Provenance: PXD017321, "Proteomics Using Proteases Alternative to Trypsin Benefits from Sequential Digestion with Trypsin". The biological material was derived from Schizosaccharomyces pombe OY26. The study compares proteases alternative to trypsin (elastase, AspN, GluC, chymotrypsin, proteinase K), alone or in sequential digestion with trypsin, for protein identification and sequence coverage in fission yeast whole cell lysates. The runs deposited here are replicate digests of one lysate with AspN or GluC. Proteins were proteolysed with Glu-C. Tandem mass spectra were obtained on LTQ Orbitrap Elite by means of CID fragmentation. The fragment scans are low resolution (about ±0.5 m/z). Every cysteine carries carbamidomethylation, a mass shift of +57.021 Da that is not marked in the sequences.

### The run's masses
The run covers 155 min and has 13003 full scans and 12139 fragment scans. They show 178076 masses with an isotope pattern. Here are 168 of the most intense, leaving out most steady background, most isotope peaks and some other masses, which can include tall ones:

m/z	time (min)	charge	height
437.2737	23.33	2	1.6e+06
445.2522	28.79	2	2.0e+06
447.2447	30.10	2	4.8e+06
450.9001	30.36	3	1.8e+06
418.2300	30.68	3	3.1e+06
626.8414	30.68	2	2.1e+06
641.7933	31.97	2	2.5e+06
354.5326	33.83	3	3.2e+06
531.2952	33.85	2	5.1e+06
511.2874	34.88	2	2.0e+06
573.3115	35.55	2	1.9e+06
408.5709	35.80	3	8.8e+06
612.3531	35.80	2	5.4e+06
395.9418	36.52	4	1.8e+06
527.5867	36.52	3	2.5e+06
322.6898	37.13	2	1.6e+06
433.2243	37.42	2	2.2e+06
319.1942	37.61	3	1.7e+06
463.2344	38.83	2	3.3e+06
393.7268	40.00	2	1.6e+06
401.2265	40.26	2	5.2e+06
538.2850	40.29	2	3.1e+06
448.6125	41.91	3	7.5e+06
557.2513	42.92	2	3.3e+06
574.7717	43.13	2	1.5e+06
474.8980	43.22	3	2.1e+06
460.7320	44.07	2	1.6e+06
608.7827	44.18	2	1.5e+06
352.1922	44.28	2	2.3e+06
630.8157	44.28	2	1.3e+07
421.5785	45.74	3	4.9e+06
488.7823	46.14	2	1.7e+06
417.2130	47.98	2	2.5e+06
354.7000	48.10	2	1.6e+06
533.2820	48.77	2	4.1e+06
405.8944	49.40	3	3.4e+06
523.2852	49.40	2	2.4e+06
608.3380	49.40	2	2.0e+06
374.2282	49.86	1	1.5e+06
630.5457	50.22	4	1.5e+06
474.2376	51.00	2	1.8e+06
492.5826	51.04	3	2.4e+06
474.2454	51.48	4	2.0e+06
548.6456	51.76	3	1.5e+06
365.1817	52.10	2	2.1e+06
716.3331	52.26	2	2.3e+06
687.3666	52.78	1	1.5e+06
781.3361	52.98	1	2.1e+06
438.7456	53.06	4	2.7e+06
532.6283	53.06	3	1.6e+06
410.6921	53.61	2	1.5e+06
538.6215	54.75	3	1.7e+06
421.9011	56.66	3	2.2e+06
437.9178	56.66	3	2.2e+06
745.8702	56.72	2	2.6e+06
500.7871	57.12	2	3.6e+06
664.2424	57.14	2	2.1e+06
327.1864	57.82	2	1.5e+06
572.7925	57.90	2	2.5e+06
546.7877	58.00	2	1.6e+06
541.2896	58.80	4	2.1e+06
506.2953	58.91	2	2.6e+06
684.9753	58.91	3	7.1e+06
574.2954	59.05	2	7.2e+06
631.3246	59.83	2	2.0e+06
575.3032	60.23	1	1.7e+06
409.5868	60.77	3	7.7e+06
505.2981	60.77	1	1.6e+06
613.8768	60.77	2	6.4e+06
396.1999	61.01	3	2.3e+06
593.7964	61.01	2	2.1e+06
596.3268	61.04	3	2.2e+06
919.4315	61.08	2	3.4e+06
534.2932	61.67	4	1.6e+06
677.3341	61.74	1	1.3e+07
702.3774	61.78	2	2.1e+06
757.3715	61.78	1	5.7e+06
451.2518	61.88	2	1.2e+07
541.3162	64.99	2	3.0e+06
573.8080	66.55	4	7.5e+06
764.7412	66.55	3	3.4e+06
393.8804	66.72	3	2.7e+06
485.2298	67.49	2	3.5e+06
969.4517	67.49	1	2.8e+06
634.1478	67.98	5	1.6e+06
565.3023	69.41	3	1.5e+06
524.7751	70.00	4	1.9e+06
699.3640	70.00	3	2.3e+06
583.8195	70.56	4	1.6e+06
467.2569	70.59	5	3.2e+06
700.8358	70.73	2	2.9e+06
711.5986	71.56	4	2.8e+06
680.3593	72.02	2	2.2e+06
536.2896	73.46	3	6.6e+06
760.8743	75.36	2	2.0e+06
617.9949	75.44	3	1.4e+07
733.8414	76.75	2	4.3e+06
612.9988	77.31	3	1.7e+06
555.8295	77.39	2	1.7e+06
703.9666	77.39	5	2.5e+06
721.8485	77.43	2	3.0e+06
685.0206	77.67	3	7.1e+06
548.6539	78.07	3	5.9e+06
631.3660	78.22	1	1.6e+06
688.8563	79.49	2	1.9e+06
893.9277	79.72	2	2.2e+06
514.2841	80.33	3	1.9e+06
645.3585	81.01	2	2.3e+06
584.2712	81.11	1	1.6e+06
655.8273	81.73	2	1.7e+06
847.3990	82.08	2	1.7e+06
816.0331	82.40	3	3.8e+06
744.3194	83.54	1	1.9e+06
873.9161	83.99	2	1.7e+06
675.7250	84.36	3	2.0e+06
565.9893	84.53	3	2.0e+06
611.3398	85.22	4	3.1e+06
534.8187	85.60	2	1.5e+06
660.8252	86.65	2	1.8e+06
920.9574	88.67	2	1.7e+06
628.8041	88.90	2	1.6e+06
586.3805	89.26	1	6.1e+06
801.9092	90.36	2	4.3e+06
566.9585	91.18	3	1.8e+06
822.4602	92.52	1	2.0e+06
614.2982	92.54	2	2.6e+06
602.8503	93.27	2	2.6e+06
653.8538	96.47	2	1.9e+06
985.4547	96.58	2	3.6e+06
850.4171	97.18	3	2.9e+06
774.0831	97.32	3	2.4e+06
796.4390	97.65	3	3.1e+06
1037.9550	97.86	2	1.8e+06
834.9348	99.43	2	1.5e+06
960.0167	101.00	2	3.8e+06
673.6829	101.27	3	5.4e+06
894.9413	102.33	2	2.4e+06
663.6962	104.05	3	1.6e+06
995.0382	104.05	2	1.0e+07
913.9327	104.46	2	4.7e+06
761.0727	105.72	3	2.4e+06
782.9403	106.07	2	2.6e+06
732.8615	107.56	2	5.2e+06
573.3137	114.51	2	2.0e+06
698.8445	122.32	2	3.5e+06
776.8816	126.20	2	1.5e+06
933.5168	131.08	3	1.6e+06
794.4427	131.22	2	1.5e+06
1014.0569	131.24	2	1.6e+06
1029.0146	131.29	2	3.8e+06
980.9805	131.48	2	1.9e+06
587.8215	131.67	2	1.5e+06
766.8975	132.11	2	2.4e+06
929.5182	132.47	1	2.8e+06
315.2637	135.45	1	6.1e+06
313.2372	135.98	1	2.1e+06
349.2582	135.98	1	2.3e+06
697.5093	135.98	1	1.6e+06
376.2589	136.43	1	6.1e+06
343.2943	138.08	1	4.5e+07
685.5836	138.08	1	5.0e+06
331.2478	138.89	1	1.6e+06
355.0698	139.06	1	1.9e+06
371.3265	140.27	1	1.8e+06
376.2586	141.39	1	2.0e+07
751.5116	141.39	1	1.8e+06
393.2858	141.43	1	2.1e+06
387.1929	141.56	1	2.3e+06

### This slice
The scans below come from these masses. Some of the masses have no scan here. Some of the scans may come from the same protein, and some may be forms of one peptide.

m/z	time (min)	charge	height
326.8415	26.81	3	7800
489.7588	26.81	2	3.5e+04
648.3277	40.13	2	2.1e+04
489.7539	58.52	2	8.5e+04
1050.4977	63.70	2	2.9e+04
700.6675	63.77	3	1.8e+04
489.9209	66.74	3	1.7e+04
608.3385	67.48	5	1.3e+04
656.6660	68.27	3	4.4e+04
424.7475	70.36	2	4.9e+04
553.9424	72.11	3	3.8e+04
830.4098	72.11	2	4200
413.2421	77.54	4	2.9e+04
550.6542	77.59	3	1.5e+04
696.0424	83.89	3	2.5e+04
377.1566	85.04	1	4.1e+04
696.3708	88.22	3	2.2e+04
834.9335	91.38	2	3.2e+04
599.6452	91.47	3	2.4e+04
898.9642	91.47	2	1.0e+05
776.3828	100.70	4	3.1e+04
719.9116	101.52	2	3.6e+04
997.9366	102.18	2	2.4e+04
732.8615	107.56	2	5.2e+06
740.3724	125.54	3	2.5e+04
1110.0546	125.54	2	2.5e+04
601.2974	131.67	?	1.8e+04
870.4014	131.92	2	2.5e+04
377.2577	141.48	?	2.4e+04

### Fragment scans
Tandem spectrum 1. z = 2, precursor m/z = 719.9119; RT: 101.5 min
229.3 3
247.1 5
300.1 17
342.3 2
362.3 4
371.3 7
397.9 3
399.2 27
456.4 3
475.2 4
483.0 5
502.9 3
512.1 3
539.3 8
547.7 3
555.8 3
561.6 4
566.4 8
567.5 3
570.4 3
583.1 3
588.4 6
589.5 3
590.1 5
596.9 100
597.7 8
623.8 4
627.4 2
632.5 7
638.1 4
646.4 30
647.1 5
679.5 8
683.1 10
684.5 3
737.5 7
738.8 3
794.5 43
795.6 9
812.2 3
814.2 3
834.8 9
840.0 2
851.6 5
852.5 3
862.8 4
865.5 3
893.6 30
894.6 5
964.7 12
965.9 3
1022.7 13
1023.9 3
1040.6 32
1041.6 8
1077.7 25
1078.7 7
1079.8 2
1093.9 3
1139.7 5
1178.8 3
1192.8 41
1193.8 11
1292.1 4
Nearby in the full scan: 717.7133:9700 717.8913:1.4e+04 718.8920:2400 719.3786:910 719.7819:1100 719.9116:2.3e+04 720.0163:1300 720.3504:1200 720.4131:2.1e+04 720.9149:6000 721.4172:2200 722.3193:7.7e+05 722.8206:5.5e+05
Matched peaks: 247.1 = y2 +VE, 362.3 = y3 +D, 475.2 = y4 +L, 588.4 = y5 +L, 1040.6 = y9, 1139.7 = y10 +V, 300.1 = b3 +VAE, 399.2 = b4 +V, 737.5 = b7 +PKI, 851.6 = b8 +N, 964.7 = b9 +L, 1077.7 = b10 +L, 539.3 = b10^2+, 1192.8 = b11 +D, 596.9 = b11^2+, 646.4 = b12^2+ +V, 229.3 = y2-H2O, 684.5 = y6-H2O, 1022.7 = y9-H2O, 371.3 = a4, 852.5 = b8 iso1, 1041.6 = y9 iso1, 1078.7 = b10 iso1, 1193.8 = b11 iso1
Best match: VAEVPKINLLDVE
ID confidence: confident
Also possible: none

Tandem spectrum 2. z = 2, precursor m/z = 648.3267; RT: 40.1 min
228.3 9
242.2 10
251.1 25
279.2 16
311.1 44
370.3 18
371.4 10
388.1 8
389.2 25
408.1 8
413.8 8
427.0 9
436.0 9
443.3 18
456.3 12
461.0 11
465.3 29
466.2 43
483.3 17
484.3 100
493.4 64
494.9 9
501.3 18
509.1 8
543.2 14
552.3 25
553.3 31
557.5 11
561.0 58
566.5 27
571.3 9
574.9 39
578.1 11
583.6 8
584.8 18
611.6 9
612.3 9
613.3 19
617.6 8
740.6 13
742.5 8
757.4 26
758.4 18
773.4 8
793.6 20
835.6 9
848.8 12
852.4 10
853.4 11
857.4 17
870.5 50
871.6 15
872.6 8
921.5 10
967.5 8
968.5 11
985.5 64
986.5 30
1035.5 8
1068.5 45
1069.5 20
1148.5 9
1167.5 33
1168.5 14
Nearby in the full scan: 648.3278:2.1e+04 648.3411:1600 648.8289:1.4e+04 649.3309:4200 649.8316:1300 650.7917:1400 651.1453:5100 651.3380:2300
Matched peaks: 311.1 = y2 +YE, 853.4 = y7, 1068.5 = y9 +SK, 1167.5 = y10 +V, 228.3 = b2 +KV, 443.3 = b4 +SK, 571.3 = b5 +Q, 757.4 = b7 +GE, 870.5 = b8 +I, 985.5 = b9 +D, 493.4 = b9^2+, 1148.5 = b10 +Y, 574.9 = b10^2+, 553.3 = b5-H2O, 852.4 = b8-H2O, 967.5 = b9-H2O, 968.5 = b9-NH3, 871.6 = b8 iso1, 986.5 = b9 iso1, 1069.5 = y9 iso1, 1168.5 = y10 iso1
Best match: KVSKQGEIDYE
ID confidence: confident
Also possible: none

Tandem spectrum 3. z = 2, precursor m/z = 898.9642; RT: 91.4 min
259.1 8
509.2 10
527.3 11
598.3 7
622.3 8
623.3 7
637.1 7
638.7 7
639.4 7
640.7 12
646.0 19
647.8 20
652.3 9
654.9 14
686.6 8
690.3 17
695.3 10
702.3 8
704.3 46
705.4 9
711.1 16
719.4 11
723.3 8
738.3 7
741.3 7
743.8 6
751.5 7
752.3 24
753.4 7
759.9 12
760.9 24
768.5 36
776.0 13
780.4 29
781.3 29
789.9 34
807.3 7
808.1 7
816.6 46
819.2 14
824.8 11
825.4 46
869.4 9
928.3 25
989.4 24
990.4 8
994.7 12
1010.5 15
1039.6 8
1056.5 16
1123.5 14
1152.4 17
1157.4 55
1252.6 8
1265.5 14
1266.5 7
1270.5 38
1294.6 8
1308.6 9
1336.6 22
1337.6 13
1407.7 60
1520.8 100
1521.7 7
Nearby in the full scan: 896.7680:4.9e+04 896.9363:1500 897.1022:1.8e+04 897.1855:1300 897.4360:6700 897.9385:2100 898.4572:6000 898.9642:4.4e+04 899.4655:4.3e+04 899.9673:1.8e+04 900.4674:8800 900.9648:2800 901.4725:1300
Matched peaks: 768.5 = y6, 928.3 = y7 +C, 1056.5 = y8 +Q, 1157.4 = y9 +T, 1270.5 = y10 +L, 527.3 = b5, 741.3 = b7 +LT, 869.4 = b8 +Q, 1294.6 = b11 +CHQ, 647.8 = b11^2+, 1407.7 = b12 +L, 704.3 = b12^2+, 1520.8 = b13 +I, 760.9 = b13^2+, 825.4 = b14^2+ +E, 259.1 = y2-H2O, 1252.6 = y10-H2O, 509.2 = b5-H2O, 622.3 = b6-H2O, 723.3 = b7-H2O, 1521.7 = b13 iso1
Best match: LVNSLLTQCHQLIEE
ID confidence: confident
Also possible: none

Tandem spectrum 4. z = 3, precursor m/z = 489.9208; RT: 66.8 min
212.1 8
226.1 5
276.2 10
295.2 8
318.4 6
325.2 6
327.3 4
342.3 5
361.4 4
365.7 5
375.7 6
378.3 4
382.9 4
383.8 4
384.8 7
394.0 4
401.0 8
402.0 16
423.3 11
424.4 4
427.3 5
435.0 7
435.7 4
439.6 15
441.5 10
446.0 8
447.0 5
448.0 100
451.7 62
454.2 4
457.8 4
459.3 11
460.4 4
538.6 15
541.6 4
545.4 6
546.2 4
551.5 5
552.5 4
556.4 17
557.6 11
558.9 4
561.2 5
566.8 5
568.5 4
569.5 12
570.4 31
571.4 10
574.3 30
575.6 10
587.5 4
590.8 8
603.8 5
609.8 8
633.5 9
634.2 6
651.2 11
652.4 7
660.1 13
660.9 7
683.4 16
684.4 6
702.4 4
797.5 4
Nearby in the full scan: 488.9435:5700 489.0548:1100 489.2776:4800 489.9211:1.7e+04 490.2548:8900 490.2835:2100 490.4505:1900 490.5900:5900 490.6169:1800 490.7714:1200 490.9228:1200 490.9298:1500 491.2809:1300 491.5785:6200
Matched peaks: 295.2 = y2 +FE, 423.3 = y3 +K, 212.1 = y3^2+, 570.4 = y4 +F, 683.4 = y5 +L, 797.5 = y6 +N, 448.0 = y7^2+ +P, 569.5 = y9^2+ +KD, 633.5 = y10^2+ +K, 451.7 = y11^3+ +S, 459.3 = b4, 574.3 = b5 +D, 556.4 = b5-H2O, 424.4 = y3 iso1, 460.4 = b4 iso1, 571.4 = y4 iso1, 684.4 = y5 iso1
Best match: DSKKDPNLFKFE
ID confidence: confident
Also possible: none

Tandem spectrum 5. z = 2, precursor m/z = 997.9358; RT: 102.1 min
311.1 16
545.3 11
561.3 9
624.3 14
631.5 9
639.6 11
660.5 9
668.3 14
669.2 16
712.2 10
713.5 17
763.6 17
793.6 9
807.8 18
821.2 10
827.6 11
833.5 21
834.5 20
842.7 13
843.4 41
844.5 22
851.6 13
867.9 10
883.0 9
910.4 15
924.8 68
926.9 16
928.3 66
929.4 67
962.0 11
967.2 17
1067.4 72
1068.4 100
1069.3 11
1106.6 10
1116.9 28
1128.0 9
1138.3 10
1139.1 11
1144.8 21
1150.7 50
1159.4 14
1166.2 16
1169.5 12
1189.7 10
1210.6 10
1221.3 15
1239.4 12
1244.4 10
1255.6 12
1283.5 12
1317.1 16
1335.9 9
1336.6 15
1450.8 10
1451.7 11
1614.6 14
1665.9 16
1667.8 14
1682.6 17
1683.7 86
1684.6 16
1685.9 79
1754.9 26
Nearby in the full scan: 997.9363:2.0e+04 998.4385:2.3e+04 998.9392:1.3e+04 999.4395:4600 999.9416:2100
Matched peaks: 311.1 = y2 +YE, 545.3 = y4 +YA, 1067.4 = y8, 1283.5 = y10 +DT, 1682.6 = y14, 712.2 = b8, 928.3 = b10 +DT, 910.4 = b10-H2O, 1667.8 = b16-NH3
Best match: VAAAPSSQDTPYFDYAYE
ID confidence: fairly confident
Also possible: none

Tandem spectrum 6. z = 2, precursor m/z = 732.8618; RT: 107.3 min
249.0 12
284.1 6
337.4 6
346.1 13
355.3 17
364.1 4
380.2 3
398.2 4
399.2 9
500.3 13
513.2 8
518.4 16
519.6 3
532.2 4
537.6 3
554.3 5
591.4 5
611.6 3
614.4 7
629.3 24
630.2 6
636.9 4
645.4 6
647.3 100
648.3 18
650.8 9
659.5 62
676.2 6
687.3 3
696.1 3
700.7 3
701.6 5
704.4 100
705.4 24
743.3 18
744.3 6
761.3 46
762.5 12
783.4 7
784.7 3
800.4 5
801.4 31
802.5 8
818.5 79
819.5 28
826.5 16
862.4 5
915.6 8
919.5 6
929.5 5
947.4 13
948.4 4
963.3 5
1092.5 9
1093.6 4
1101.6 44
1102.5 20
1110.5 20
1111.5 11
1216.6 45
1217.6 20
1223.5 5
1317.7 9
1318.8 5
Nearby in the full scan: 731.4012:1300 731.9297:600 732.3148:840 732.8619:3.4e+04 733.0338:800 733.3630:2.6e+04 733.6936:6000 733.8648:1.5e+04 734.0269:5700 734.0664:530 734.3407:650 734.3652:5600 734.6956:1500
Matched peaks: nothing assigned
Best match: no confident match

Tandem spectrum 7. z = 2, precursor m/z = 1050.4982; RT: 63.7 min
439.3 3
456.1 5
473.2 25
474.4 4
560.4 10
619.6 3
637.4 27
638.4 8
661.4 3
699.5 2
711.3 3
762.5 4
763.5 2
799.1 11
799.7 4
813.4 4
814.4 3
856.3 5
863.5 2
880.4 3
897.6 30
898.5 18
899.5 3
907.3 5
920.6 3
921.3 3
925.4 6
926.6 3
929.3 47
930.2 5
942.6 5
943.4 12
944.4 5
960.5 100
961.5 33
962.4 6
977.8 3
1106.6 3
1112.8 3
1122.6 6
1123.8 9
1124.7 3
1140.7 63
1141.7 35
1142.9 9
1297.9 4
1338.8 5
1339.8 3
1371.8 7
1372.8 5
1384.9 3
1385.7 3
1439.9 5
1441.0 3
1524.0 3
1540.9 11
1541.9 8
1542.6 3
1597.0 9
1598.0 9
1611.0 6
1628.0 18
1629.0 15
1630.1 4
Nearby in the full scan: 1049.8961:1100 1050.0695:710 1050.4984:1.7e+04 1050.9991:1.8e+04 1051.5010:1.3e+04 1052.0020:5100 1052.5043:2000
Matched peaks: 473.2 = y4, 560.4 = y5 +S, 661.4 = y6 +T, 762.5 = y7 +T, 863.5 = y8 +T, 960.5 = y9 +P, 1371.8 = y13, 1597.0 = y15 +PK, 799.1 = y15^2+, 929.3 = y17^2+ +PY, 1140.7 = b10, 1338.8 = b12 +PT, 1439.9 = b13 +T, 1540.9 = b14 +T, 1628.0 = b15 +S, 942.6 = y9-H2O, 943.4 = y9-NH3, 1123.8 = b10-NH3, 1524.0 = b14-NH3, 1611.0 = b15-NH3, 1112.8 = a10, 474.4 = y4 iso1, 763.5 = y7 iso1, 944.4 = y9-NH3 iso1, 961.5 = y9 iso1, 1124.7 = b10-NH3 iso1, 1141.7 = b10 iso1, 1339.8 = b12 iso1, 1372.8 = y13 iso1, 1441.0 = b13 iso1, 1541.9 = b14 iso1, 1598.0 = y15 iso1, 1629.0 = b15 iso1
Best match: NEPYPKPQSVPTTTSPNNE
ID confidence: confident
Also possible: none

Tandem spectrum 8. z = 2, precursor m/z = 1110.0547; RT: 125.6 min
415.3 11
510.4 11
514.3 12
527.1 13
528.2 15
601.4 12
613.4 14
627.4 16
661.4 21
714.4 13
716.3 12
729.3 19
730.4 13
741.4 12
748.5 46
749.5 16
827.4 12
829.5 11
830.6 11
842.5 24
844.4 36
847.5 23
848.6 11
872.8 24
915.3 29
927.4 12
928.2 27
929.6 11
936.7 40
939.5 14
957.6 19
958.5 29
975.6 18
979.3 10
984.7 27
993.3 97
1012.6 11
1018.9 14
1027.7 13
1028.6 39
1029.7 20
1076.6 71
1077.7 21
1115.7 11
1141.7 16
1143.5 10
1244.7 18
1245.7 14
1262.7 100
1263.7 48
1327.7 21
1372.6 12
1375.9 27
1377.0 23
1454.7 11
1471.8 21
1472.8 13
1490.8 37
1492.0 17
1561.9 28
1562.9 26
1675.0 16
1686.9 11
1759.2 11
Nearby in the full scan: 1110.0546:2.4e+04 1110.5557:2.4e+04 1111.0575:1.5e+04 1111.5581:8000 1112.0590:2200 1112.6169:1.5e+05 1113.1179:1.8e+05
Matched peaks: 661.4 = y6, 748.5 = y7 +S, 847.5 = y8 +V, 975.6 = y9 +Q, 1076.6 = y10 +T, 1262.7 = y11 +W, 1375.9 = y12 +I, 1490.8 = y13 +D, 1561.9 = y14 +A, 1675.0 = y15 +I, 729.3 = b7, 844.4 = b8 +D, 957.6 = b9 +I, 1143.5 = b10 +W, 1372.6 = b12 +TQ, 1471.8 = b13 +V, 1686.9 = b15 +SK, 936.7 = b17^2+ +AN, 993.3 = b18^2+ +I, 829.5 = y8-H2O, 958.5 = y9-NH3, 528.2 = b5-NH3, 827.4 = b8-NH3, 939.5 = b9-H2O, 1454.7 = b13-NH3, 929.6 = a9, 1244.7 = b11 or y11-H2O, 749.5 = y7 iso1, 848.6 = y8 iso1, 1077.7 = y10 iso1, 1263.7 = y11 iso1, 1377.0 = y12 iso1, 1492.0 = y13 iso1, 1562.9 = y14 iso1
Best match: LQGMDIADIWTQVSKANISE
ID confidence: confident
Also possible: none

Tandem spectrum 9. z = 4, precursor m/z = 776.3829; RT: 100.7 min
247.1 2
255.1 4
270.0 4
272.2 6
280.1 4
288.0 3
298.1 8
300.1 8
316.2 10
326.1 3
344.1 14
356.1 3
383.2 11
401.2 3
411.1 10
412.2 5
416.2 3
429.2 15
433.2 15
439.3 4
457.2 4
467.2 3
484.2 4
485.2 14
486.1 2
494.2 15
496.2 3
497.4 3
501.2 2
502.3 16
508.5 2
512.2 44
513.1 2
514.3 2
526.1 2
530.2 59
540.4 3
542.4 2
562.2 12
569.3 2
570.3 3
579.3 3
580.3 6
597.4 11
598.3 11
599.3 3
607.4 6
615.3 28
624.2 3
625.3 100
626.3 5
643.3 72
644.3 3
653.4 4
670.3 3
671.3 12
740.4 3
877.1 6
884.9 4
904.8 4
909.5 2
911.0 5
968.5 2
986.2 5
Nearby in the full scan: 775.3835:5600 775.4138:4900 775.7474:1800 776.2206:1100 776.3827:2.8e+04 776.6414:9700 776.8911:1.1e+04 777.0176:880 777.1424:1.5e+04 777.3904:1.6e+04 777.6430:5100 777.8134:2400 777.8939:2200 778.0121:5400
Matched peaks: nothing assigned
Best match: unknown

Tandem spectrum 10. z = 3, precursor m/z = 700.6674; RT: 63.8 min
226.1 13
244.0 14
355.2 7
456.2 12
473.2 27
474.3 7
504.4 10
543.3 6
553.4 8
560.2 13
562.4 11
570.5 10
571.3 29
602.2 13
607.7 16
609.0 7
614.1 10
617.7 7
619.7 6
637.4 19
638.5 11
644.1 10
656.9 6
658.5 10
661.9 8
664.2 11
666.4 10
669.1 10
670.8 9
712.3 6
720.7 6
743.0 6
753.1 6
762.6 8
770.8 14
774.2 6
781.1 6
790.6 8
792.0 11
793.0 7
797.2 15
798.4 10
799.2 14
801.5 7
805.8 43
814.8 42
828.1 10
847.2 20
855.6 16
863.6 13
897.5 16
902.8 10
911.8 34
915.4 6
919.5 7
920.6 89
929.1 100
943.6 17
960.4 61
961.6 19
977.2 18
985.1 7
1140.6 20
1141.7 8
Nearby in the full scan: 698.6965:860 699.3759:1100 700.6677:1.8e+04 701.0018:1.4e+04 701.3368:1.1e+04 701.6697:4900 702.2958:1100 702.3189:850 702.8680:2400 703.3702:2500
The same neutral mass as scan 7, in a different charge state and at about the same time. Recurring here: that scan's b10, y4, y5, y9, y15^2+ and y17^2+.
Matched peaks: 473.2 = y4, 560.2 = y5 +S, 960.4 = y9, 799.2 = y15^2+, 929.1 = y17^2+ +PY, 1140.6 = b10, 571.3 = b10^2+, 770.8 = b14^2+, 814.8 = b15^2+ +S, 977.2 = b18^2+ +PNN, 226.1 = b2-H2O, 712.3 = b6-NH3, 244.0 = b2 or y2-H2O, 474.3 = y4 iso1, 1141.7 = b10 iso1
Best match: NEPYPKPQSVPTTTSPNNE
ID confidence: confident
Also possible: none

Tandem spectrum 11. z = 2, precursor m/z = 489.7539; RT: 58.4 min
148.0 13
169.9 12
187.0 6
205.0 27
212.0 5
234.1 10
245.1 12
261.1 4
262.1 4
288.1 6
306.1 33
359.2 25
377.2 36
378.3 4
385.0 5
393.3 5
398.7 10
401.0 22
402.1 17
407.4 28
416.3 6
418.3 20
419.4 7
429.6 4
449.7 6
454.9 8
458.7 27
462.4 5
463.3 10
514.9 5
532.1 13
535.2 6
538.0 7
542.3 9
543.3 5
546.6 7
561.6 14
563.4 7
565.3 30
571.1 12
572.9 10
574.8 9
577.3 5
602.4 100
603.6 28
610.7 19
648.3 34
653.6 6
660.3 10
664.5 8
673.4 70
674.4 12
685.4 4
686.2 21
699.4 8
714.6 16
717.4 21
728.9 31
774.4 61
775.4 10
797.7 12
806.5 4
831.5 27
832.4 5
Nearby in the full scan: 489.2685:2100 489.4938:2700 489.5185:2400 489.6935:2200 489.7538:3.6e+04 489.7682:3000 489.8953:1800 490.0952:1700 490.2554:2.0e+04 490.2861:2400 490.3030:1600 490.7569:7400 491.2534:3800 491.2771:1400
Matched peaks: 148.0 = y1 +E, 205.0 = y2 +G, 306.1 = y3 +T, 377.2 = y4 +A, 717.4 = y7 +RAL, 262.1 = b2 +NF, 418.3 = b3 +R, 602.4 = b5 +AL, 673.4 = b6 +A, 774.4 = b7 +T, 831.5 = b8 +G, 288.1 = y3-H2O, 699.4 = y7-H2O, 245.1 = b2-NH3, 234.1 = a2, 359.2 = y4-H2O or y7^2+, 378.3 = y4 iso1, 419.4 = b3 iso1, 674.4 = b6 iso1, 775.4 = b7 iso1, 832.4 = b8 iso1
Best match: NFRALATGE
ID confidence: confident
Also possible: none

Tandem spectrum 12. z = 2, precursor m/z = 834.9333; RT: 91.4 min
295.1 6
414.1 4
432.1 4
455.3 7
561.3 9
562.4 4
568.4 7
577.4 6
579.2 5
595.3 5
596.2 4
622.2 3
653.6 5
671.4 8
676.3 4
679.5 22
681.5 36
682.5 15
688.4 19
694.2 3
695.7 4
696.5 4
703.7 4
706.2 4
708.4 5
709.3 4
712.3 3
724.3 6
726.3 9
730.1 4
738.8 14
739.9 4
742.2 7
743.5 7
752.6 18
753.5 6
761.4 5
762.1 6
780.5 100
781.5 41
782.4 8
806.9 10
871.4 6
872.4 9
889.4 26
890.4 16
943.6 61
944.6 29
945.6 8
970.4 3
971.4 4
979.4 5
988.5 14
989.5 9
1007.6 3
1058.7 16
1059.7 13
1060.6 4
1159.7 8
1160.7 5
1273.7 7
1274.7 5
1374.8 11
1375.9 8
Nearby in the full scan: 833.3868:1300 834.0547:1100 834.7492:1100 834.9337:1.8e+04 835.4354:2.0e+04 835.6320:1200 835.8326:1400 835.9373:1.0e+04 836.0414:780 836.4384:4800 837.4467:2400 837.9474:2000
Matched peaks: 295.1 = y2 +FE, 726.3 = y6, 889.4 = y7 +Y, 988.5 = y8 +V, 455.3 = b4, 568.4 = b5 +I, 681.5 = b6 +L, 780.5 = b7 +V, 943.6 = b8 +Y, 1058.7 = b9 +D, 1159.7 = b10 +T, 1273.7 = b11 +N, 1374.8 = b12 +T, 708.4 = y6-H2O, 871.4 = y7-H2O, 872.4 = y7-NH3, 970.4 = y8-H2O, 971.4 = y8-NH3, 653.6 = a6, 752.6 = a7 or b13-H2O^2+, 682.5 = b6 iso1, 781.5 = b7 iso1, 890.4 = y7 iso1, 944.6 = b8 iso1, 989.5 = y8 iso1, 1059.7 = b9 iso1, 1160.7 = b10 iso1, 1274.7 = b11 iso1, 1375.9 = b12 iso1
Best match: LANRILVYDTNTFE
ID confidence: confident
Also possible: none

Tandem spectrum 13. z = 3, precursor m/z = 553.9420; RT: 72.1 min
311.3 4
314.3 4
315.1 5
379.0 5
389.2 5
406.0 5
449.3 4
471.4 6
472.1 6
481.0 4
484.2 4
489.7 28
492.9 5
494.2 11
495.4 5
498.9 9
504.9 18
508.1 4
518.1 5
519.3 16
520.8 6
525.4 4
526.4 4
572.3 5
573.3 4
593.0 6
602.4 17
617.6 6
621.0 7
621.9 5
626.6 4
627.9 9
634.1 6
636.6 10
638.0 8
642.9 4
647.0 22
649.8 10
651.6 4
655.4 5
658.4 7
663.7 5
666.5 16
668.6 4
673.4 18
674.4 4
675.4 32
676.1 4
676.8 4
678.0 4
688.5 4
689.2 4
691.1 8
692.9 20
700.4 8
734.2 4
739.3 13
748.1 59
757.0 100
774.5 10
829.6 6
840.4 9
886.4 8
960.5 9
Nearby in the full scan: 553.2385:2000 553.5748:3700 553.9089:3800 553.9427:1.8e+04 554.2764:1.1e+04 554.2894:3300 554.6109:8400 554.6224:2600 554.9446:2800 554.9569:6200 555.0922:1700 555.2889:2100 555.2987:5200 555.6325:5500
Against scan 11, this peptide measures about 681.31 Da heavier. Shared peaks include scan 11's b5, b6 and b7. Shifted by that mass: scan 11's y1 to 829.6 (y7 here), y2 to 886.4 (y8 here).
Matched peaks: 311.3 = y2 +YE, 572.3 = y5 +GFG, 700.4 = y6 +K, 829.6 = y7 +E, 886.4 = y8 +G, 494.2 = y9^2+ +T, 602.4 = b5, 673.4 = b6 +A, 774.5 = b7 +T, 960.5 = b9 +GE, 647.0 = b12^2+ +KGF, 675.4 = b13^2+ +G, 757.0 = b14^2+ +Y, 691.1 = y13-H2O^2+, 655.4 = b6-H2O, 638.0 = b12-H2O^2+, 666.5 = b13-H2O^2+, 748.1 = b14-H2O^2+, 674.4 = b6 iso1
Best match: NFRALATGEKGFGYE
ID confidence: confident
Also possible: none

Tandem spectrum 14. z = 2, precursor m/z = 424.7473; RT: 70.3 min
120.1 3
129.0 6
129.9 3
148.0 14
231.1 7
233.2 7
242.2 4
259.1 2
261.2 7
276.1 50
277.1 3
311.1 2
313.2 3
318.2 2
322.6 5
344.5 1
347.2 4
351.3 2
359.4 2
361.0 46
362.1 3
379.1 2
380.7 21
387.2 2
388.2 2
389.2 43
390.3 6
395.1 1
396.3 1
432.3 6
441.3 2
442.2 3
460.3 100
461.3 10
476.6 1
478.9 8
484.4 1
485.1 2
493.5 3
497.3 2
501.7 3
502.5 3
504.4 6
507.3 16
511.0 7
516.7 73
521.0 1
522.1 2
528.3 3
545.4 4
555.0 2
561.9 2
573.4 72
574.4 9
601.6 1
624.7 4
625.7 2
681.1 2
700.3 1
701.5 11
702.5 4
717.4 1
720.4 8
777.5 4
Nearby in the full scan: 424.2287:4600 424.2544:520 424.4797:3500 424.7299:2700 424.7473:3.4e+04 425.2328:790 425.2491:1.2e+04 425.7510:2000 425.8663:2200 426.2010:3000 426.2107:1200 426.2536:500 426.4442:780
Matched peaks: 148.0 = y1 +E, 460.3 = y4 +AIK, 573.4 = y5 +I, 720.4 = y6 +F, 361.0 = y6^2+, 777.5 = y7 +G, 129.0 = b2 +AG, 701.5 = b7, 432.3 = a5, 276.1 = y2 or b3, 380.7 = y7-H2O^2+ or y7-NH3^2+, 389.2 = y3 or b4, 120.1 = Imm-F, 461.3 = y4 iso1, 574.4 = y5 iso1
Best match: AGFIAIKE
ID confidence: confident
Also possible: none

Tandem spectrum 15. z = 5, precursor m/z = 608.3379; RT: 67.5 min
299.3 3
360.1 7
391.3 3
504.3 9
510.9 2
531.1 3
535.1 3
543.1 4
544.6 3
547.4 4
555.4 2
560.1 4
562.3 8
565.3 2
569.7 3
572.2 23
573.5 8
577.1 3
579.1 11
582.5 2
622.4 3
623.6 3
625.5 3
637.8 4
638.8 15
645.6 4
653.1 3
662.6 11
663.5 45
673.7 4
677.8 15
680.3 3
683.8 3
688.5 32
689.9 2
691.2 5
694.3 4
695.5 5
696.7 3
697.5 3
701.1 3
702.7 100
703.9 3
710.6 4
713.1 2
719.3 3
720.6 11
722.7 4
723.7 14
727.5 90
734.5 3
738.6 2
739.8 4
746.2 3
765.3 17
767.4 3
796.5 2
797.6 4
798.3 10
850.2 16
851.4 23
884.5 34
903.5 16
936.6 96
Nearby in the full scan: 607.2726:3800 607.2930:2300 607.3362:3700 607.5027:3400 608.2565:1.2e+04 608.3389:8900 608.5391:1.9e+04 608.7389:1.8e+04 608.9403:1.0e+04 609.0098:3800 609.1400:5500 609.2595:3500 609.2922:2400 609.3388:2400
Matched peaks: nothing assigned
Best match: unknown

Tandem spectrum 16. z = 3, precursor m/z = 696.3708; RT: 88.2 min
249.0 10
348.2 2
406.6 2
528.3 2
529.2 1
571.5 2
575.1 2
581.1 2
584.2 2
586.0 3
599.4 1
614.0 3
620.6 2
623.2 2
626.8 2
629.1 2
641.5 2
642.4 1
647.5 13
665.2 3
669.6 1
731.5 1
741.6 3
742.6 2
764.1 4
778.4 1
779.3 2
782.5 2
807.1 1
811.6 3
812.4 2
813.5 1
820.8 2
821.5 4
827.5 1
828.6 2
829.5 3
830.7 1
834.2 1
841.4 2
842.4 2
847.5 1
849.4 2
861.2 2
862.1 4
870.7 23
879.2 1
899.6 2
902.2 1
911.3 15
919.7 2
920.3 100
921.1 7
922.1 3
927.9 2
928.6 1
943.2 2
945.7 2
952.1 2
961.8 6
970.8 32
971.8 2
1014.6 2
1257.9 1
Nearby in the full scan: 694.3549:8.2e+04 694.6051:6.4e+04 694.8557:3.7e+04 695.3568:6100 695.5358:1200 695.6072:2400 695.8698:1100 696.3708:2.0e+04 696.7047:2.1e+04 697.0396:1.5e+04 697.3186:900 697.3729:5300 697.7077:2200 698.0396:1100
Matched peaks: 249.0 = y2 +TE, 741.6 = b7, 764.1 = b15^2+, 870.7 = b17^2+ +NV, 920.3 = b18^2+ +V, 970.8 = b19^2+ +T, 647.5 = b19^3+, 586.0 = y11-H2O^2+, 829.5 = y16-H2O^2+, 943.2 = y18-H2O^2+, 620.6 = b13-H2O^2+, 911.3 = b18-H2O^2+, 961.8 = b19-H2O^2+
Best match: ALVKLTDGTN[Deamidated]GADLRNVVTE
ID confidence: fairly confident
Also possible: none

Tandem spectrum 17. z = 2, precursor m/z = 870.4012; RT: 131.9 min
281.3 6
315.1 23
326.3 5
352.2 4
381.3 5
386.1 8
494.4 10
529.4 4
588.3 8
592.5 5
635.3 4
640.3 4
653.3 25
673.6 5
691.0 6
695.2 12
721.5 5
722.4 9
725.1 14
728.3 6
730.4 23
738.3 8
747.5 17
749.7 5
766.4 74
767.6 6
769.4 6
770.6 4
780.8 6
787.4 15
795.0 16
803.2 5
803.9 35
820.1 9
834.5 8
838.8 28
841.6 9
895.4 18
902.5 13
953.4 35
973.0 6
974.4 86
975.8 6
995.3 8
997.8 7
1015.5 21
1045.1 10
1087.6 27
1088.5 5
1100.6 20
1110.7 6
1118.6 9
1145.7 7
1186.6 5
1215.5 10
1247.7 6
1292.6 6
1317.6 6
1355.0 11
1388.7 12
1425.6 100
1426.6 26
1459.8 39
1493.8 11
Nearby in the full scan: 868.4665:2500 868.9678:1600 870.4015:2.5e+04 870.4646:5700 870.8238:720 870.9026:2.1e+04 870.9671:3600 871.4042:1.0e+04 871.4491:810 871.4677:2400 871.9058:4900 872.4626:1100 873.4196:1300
Matched peaks: 281.3 = y2 +FD, 352.2 = y3 +A, 725.1 = y7, 953.4 = y9 +DL, 1100.6 = y10 +F, 1215.5 = y11 +D, 1425.6 = y13 +PL, 315.1 = b3 +NSI, 640.3 = b6 +PLD, 787.4 = b7 +F, 902.5 = b8 +D, 1015.5 = b9 +L, 1186.6 = b11 +GN, 1317.6 = b12 +M, 1388.7 = b13 +A, 1459.8 = b14 +A, 769.4 = b7-H2O, 1426.6 = y13 iso1
Best match: NSIPLDFDLGNMAAFD
ID confidence: confident
Also possible: none

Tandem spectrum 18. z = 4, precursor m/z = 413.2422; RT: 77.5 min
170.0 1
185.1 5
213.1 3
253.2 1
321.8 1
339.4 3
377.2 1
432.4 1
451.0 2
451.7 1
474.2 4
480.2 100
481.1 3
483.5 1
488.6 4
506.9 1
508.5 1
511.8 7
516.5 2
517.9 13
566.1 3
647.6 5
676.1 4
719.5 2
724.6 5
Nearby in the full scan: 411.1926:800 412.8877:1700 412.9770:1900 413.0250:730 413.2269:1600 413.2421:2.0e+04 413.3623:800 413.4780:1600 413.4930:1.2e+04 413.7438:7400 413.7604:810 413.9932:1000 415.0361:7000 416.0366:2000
Matched peaks: 566.1 = y10^2+, 647.6 = y11^2+ +Y, 676.1 = y12^2+ +G, 451.0 = y12^3+, 480.2 = y13^3+ +S, 517.9 = y14^3+ +L, 213.1 = b2 +VL, 488.6 = b9^2+, 185.1 = a2
Best match: VLSGYDIVKKISKAE
ID confidence: confident
Also possible: none

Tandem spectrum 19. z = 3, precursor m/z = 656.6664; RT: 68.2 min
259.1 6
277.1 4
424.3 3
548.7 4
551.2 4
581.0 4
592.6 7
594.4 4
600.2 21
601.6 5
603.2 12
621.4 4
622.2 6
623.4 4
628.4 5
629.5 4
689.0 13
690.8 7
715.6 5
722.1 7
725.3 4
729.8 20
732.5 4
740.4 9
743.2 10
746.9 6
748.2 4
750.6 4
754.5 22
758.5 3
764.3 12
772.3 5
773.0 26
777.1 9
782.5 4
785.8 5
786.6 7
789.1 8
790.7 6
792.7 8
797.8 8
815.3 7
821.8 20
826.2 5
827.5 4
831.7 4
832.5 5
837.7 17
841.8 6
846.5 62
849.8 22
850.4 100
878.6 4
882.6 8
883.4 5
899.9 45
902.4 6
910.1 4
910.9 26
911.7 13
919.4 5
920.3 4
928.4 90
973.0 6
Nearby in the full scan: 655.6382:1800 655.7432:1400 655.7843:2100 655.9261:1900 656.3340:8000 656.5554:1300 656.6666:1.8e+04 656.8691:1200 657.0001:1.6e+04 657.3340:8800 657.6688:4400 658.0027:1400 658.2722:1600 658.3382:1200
Matched peaks: nothing assigned
Best match: not identified

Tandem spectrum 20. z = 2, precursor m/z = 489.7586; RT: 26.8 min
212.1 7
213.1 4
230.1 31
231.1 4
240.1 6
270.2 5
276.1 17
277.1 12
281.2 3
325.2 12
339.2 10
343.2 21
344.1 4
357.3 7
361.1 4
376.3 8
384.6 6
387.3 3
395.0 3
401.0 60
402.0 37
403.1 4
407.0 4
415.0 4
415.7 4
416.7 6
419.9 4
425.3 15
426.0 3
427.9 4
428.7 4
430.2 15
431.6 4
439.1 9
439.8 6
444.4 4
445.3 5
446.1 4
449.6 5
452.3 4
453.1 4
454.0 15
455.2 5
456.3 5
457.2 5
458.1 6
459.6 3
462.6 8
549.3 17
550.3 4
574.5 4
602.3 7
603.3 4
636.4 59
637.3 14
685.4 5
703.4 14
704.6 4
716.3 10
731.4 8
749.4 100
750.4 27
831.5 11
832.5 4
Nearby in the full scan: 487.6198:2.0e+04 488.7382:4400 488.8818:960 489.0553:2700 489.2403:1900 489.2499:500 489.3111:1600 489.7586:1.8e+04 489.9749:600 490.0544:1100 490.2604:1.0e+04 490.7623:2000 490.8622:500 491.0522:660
Matched peaks: 276.1 = y2 +KE, 549.3 = y5 +GSE, 636.4 = y6 +S, 749.4 = y7 +L, 439.1 = y8^2+ +K, 230.1 = b2 +TK, 343.2 = b3 +L, 430.2 = b4 +S, 703.4 = b7 +GSE, 831.5 = b8 +K, 387.3 = y3-H2O, 731.4 = y7-H2O, 212.1 = b2-H2O, 325.2 = b3-H2O, 685.4 = b7-H2O, 550.3 = y5 iso1, 637.3 = y6 iso1, 704.6 = b7 iso1, 750.4 = y7 iso1, 832.5 = b8 iso1
Best match: TKLSGSEKE
ID confidence: confident
Also possible: none

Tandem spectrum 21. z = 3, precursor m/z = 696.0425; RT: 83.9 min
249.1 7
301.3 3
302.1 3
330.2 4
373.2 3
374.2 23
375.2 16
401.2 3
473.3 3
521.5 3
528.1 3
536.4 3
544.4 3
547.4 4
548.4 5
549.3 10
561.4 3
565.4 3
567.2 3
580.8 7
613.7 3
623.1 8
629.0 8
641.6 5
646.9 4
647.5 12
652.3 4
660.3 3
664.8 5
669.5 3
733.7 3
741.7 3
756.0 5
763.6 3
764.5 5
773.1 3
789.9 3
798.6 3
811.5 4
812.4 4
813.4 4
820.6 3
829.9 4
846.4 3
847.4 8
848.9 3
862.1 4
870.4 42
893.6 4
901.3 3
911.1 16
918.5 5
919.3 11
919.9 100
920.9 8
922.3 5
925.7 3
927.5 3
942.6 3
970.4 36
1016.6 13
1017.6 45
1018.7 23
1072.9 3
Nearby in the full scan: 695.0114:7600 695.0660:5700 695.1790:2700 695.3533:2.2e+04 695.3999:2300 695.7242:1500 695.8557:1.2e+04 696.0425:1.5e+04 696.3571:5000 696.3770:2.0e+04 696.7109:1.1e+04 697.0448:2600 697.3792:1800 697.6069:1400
Against scan 16, this peptide measures about 0.98 Da lighter. Recurring here: scan 16's b17^2+, b18^2+, b19^2+ and y2.
Matched peaks: 249.1 = y2 +TE, 561.4 = y5 +NVV, 1016.6 = y9, 798.6 = b8, 763.6 = b15^2+, 820.6 = b16^2+ +N, 870.4 = b17^2+ +V, 919.9 = b18^2+ +V, 970.4 = b19^2+ +T, 330.2 = y3-H2O, 927.5 = y8-H2O
Best match: ALVKLTDGTNGADLRNVVTE
ID confidence: confident
Also possible: none

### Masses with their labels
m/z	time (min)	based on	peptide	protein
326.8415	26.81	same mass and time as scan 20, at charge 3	TKLSGSEKE	SPBC29A3.16
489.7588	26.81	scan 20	TKLSGSEKE	SPBC29A3.16
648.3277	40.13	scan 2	KVSKQGEIDYE	rpt4
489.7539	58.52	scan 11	NFRALATGE	cyp4
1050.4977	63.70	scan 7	NEPYPKPQSVPTTTSPNNE	scs22
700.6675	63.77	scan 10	NEPYPKPQSVPTTTSPNNE	scs22
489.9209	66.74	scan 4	DSKKDPNLFKFE	ufd1
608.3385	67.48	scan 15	unknown	-
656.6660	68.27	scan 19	unknown	-
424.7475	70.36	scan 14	AGFIAIKE	rpt4
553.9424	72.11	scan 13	NFRALATGEKGFGYE	cyp4
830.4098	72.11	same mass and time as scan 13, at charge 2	NFRALATGEKGFGYE	cyp4
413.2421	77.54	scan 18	VLSGYDIVKKISKAE	cyp4
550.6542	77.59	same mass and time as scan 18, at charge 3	VLSGYDIVKKISKAE	cyp4
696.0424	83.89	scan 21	ALVKLTDGTNGADLRNVVTE	rpt4
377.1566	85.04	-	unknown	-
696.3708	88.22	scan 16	ALVKLTDGTN[Deamidated]GADLRNVVTE	rpt4
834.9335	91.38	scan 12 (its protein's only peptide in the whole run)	LANRILVYDTNTFE	SPBC18E5.01 (rests on one peptide)
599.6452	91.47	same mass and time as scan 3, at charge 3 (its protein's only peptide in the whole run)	LVNSLLTQCHQLIEE	SPAC30C2.08 (rests on one peptide)
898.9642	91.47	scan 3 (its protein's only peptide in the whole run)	LVNSLLTQCHQLIEE	SPAC30C2.08 (rests on one peptide)
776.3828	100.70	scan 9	unknown	-
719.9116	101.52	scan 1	VAEVPKINLLDVE	ufd1
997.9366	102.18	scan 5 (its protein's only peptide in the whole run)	VAAAPSSQDTPYFDYAYE	ada1 (rests on one peptide)
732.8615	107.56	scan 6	unknown	-
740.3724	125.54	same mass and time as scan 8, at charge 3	LQGMDIADIWTQVSKANISE	scs22
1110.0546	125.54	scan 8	LQGMDIADIWTQVSKANISE	scs22
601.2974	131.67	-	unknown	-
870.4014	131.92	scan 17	NSIPLDFDLGNMAAFD	SPBC29A3.16
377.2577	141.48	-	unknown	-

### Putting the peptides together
- Scans 1 and 4: 2 peptides of Ubiquitin fusion degradation protein 1 (ufd1, O42915). These scans cover residues 261-273 and 302-313 of its 342 residues.
- Scans 2, 14, 16 and 21: 3 peptides of Probable 26S proteasome subunit rpt4 (rpt4, O74445). These scans cover residues 318-356 of its 388 residues.
- Scans 7, 8 and 10: 2 peptides of Vesicle-associated membrane protein-associated protein scs22 (scs22, Q10484). These scans cover residues 94-113 and 223-241 of its 319 residues.
- Scans 11, 13 and 18: 3 peptides of Peptidyl-prolyl cis-trans isomerase B (cyp4, O94273). These scans cover residues 58-72 and 155-169 of its 201 residues.
- Scans 17 and 20: 2 peptides of Ribosome biogenesis regulatory protein homolog (SPBC29A3.16, O59678). These scans cover residues 7-22 and 29-37 of its 166 residues.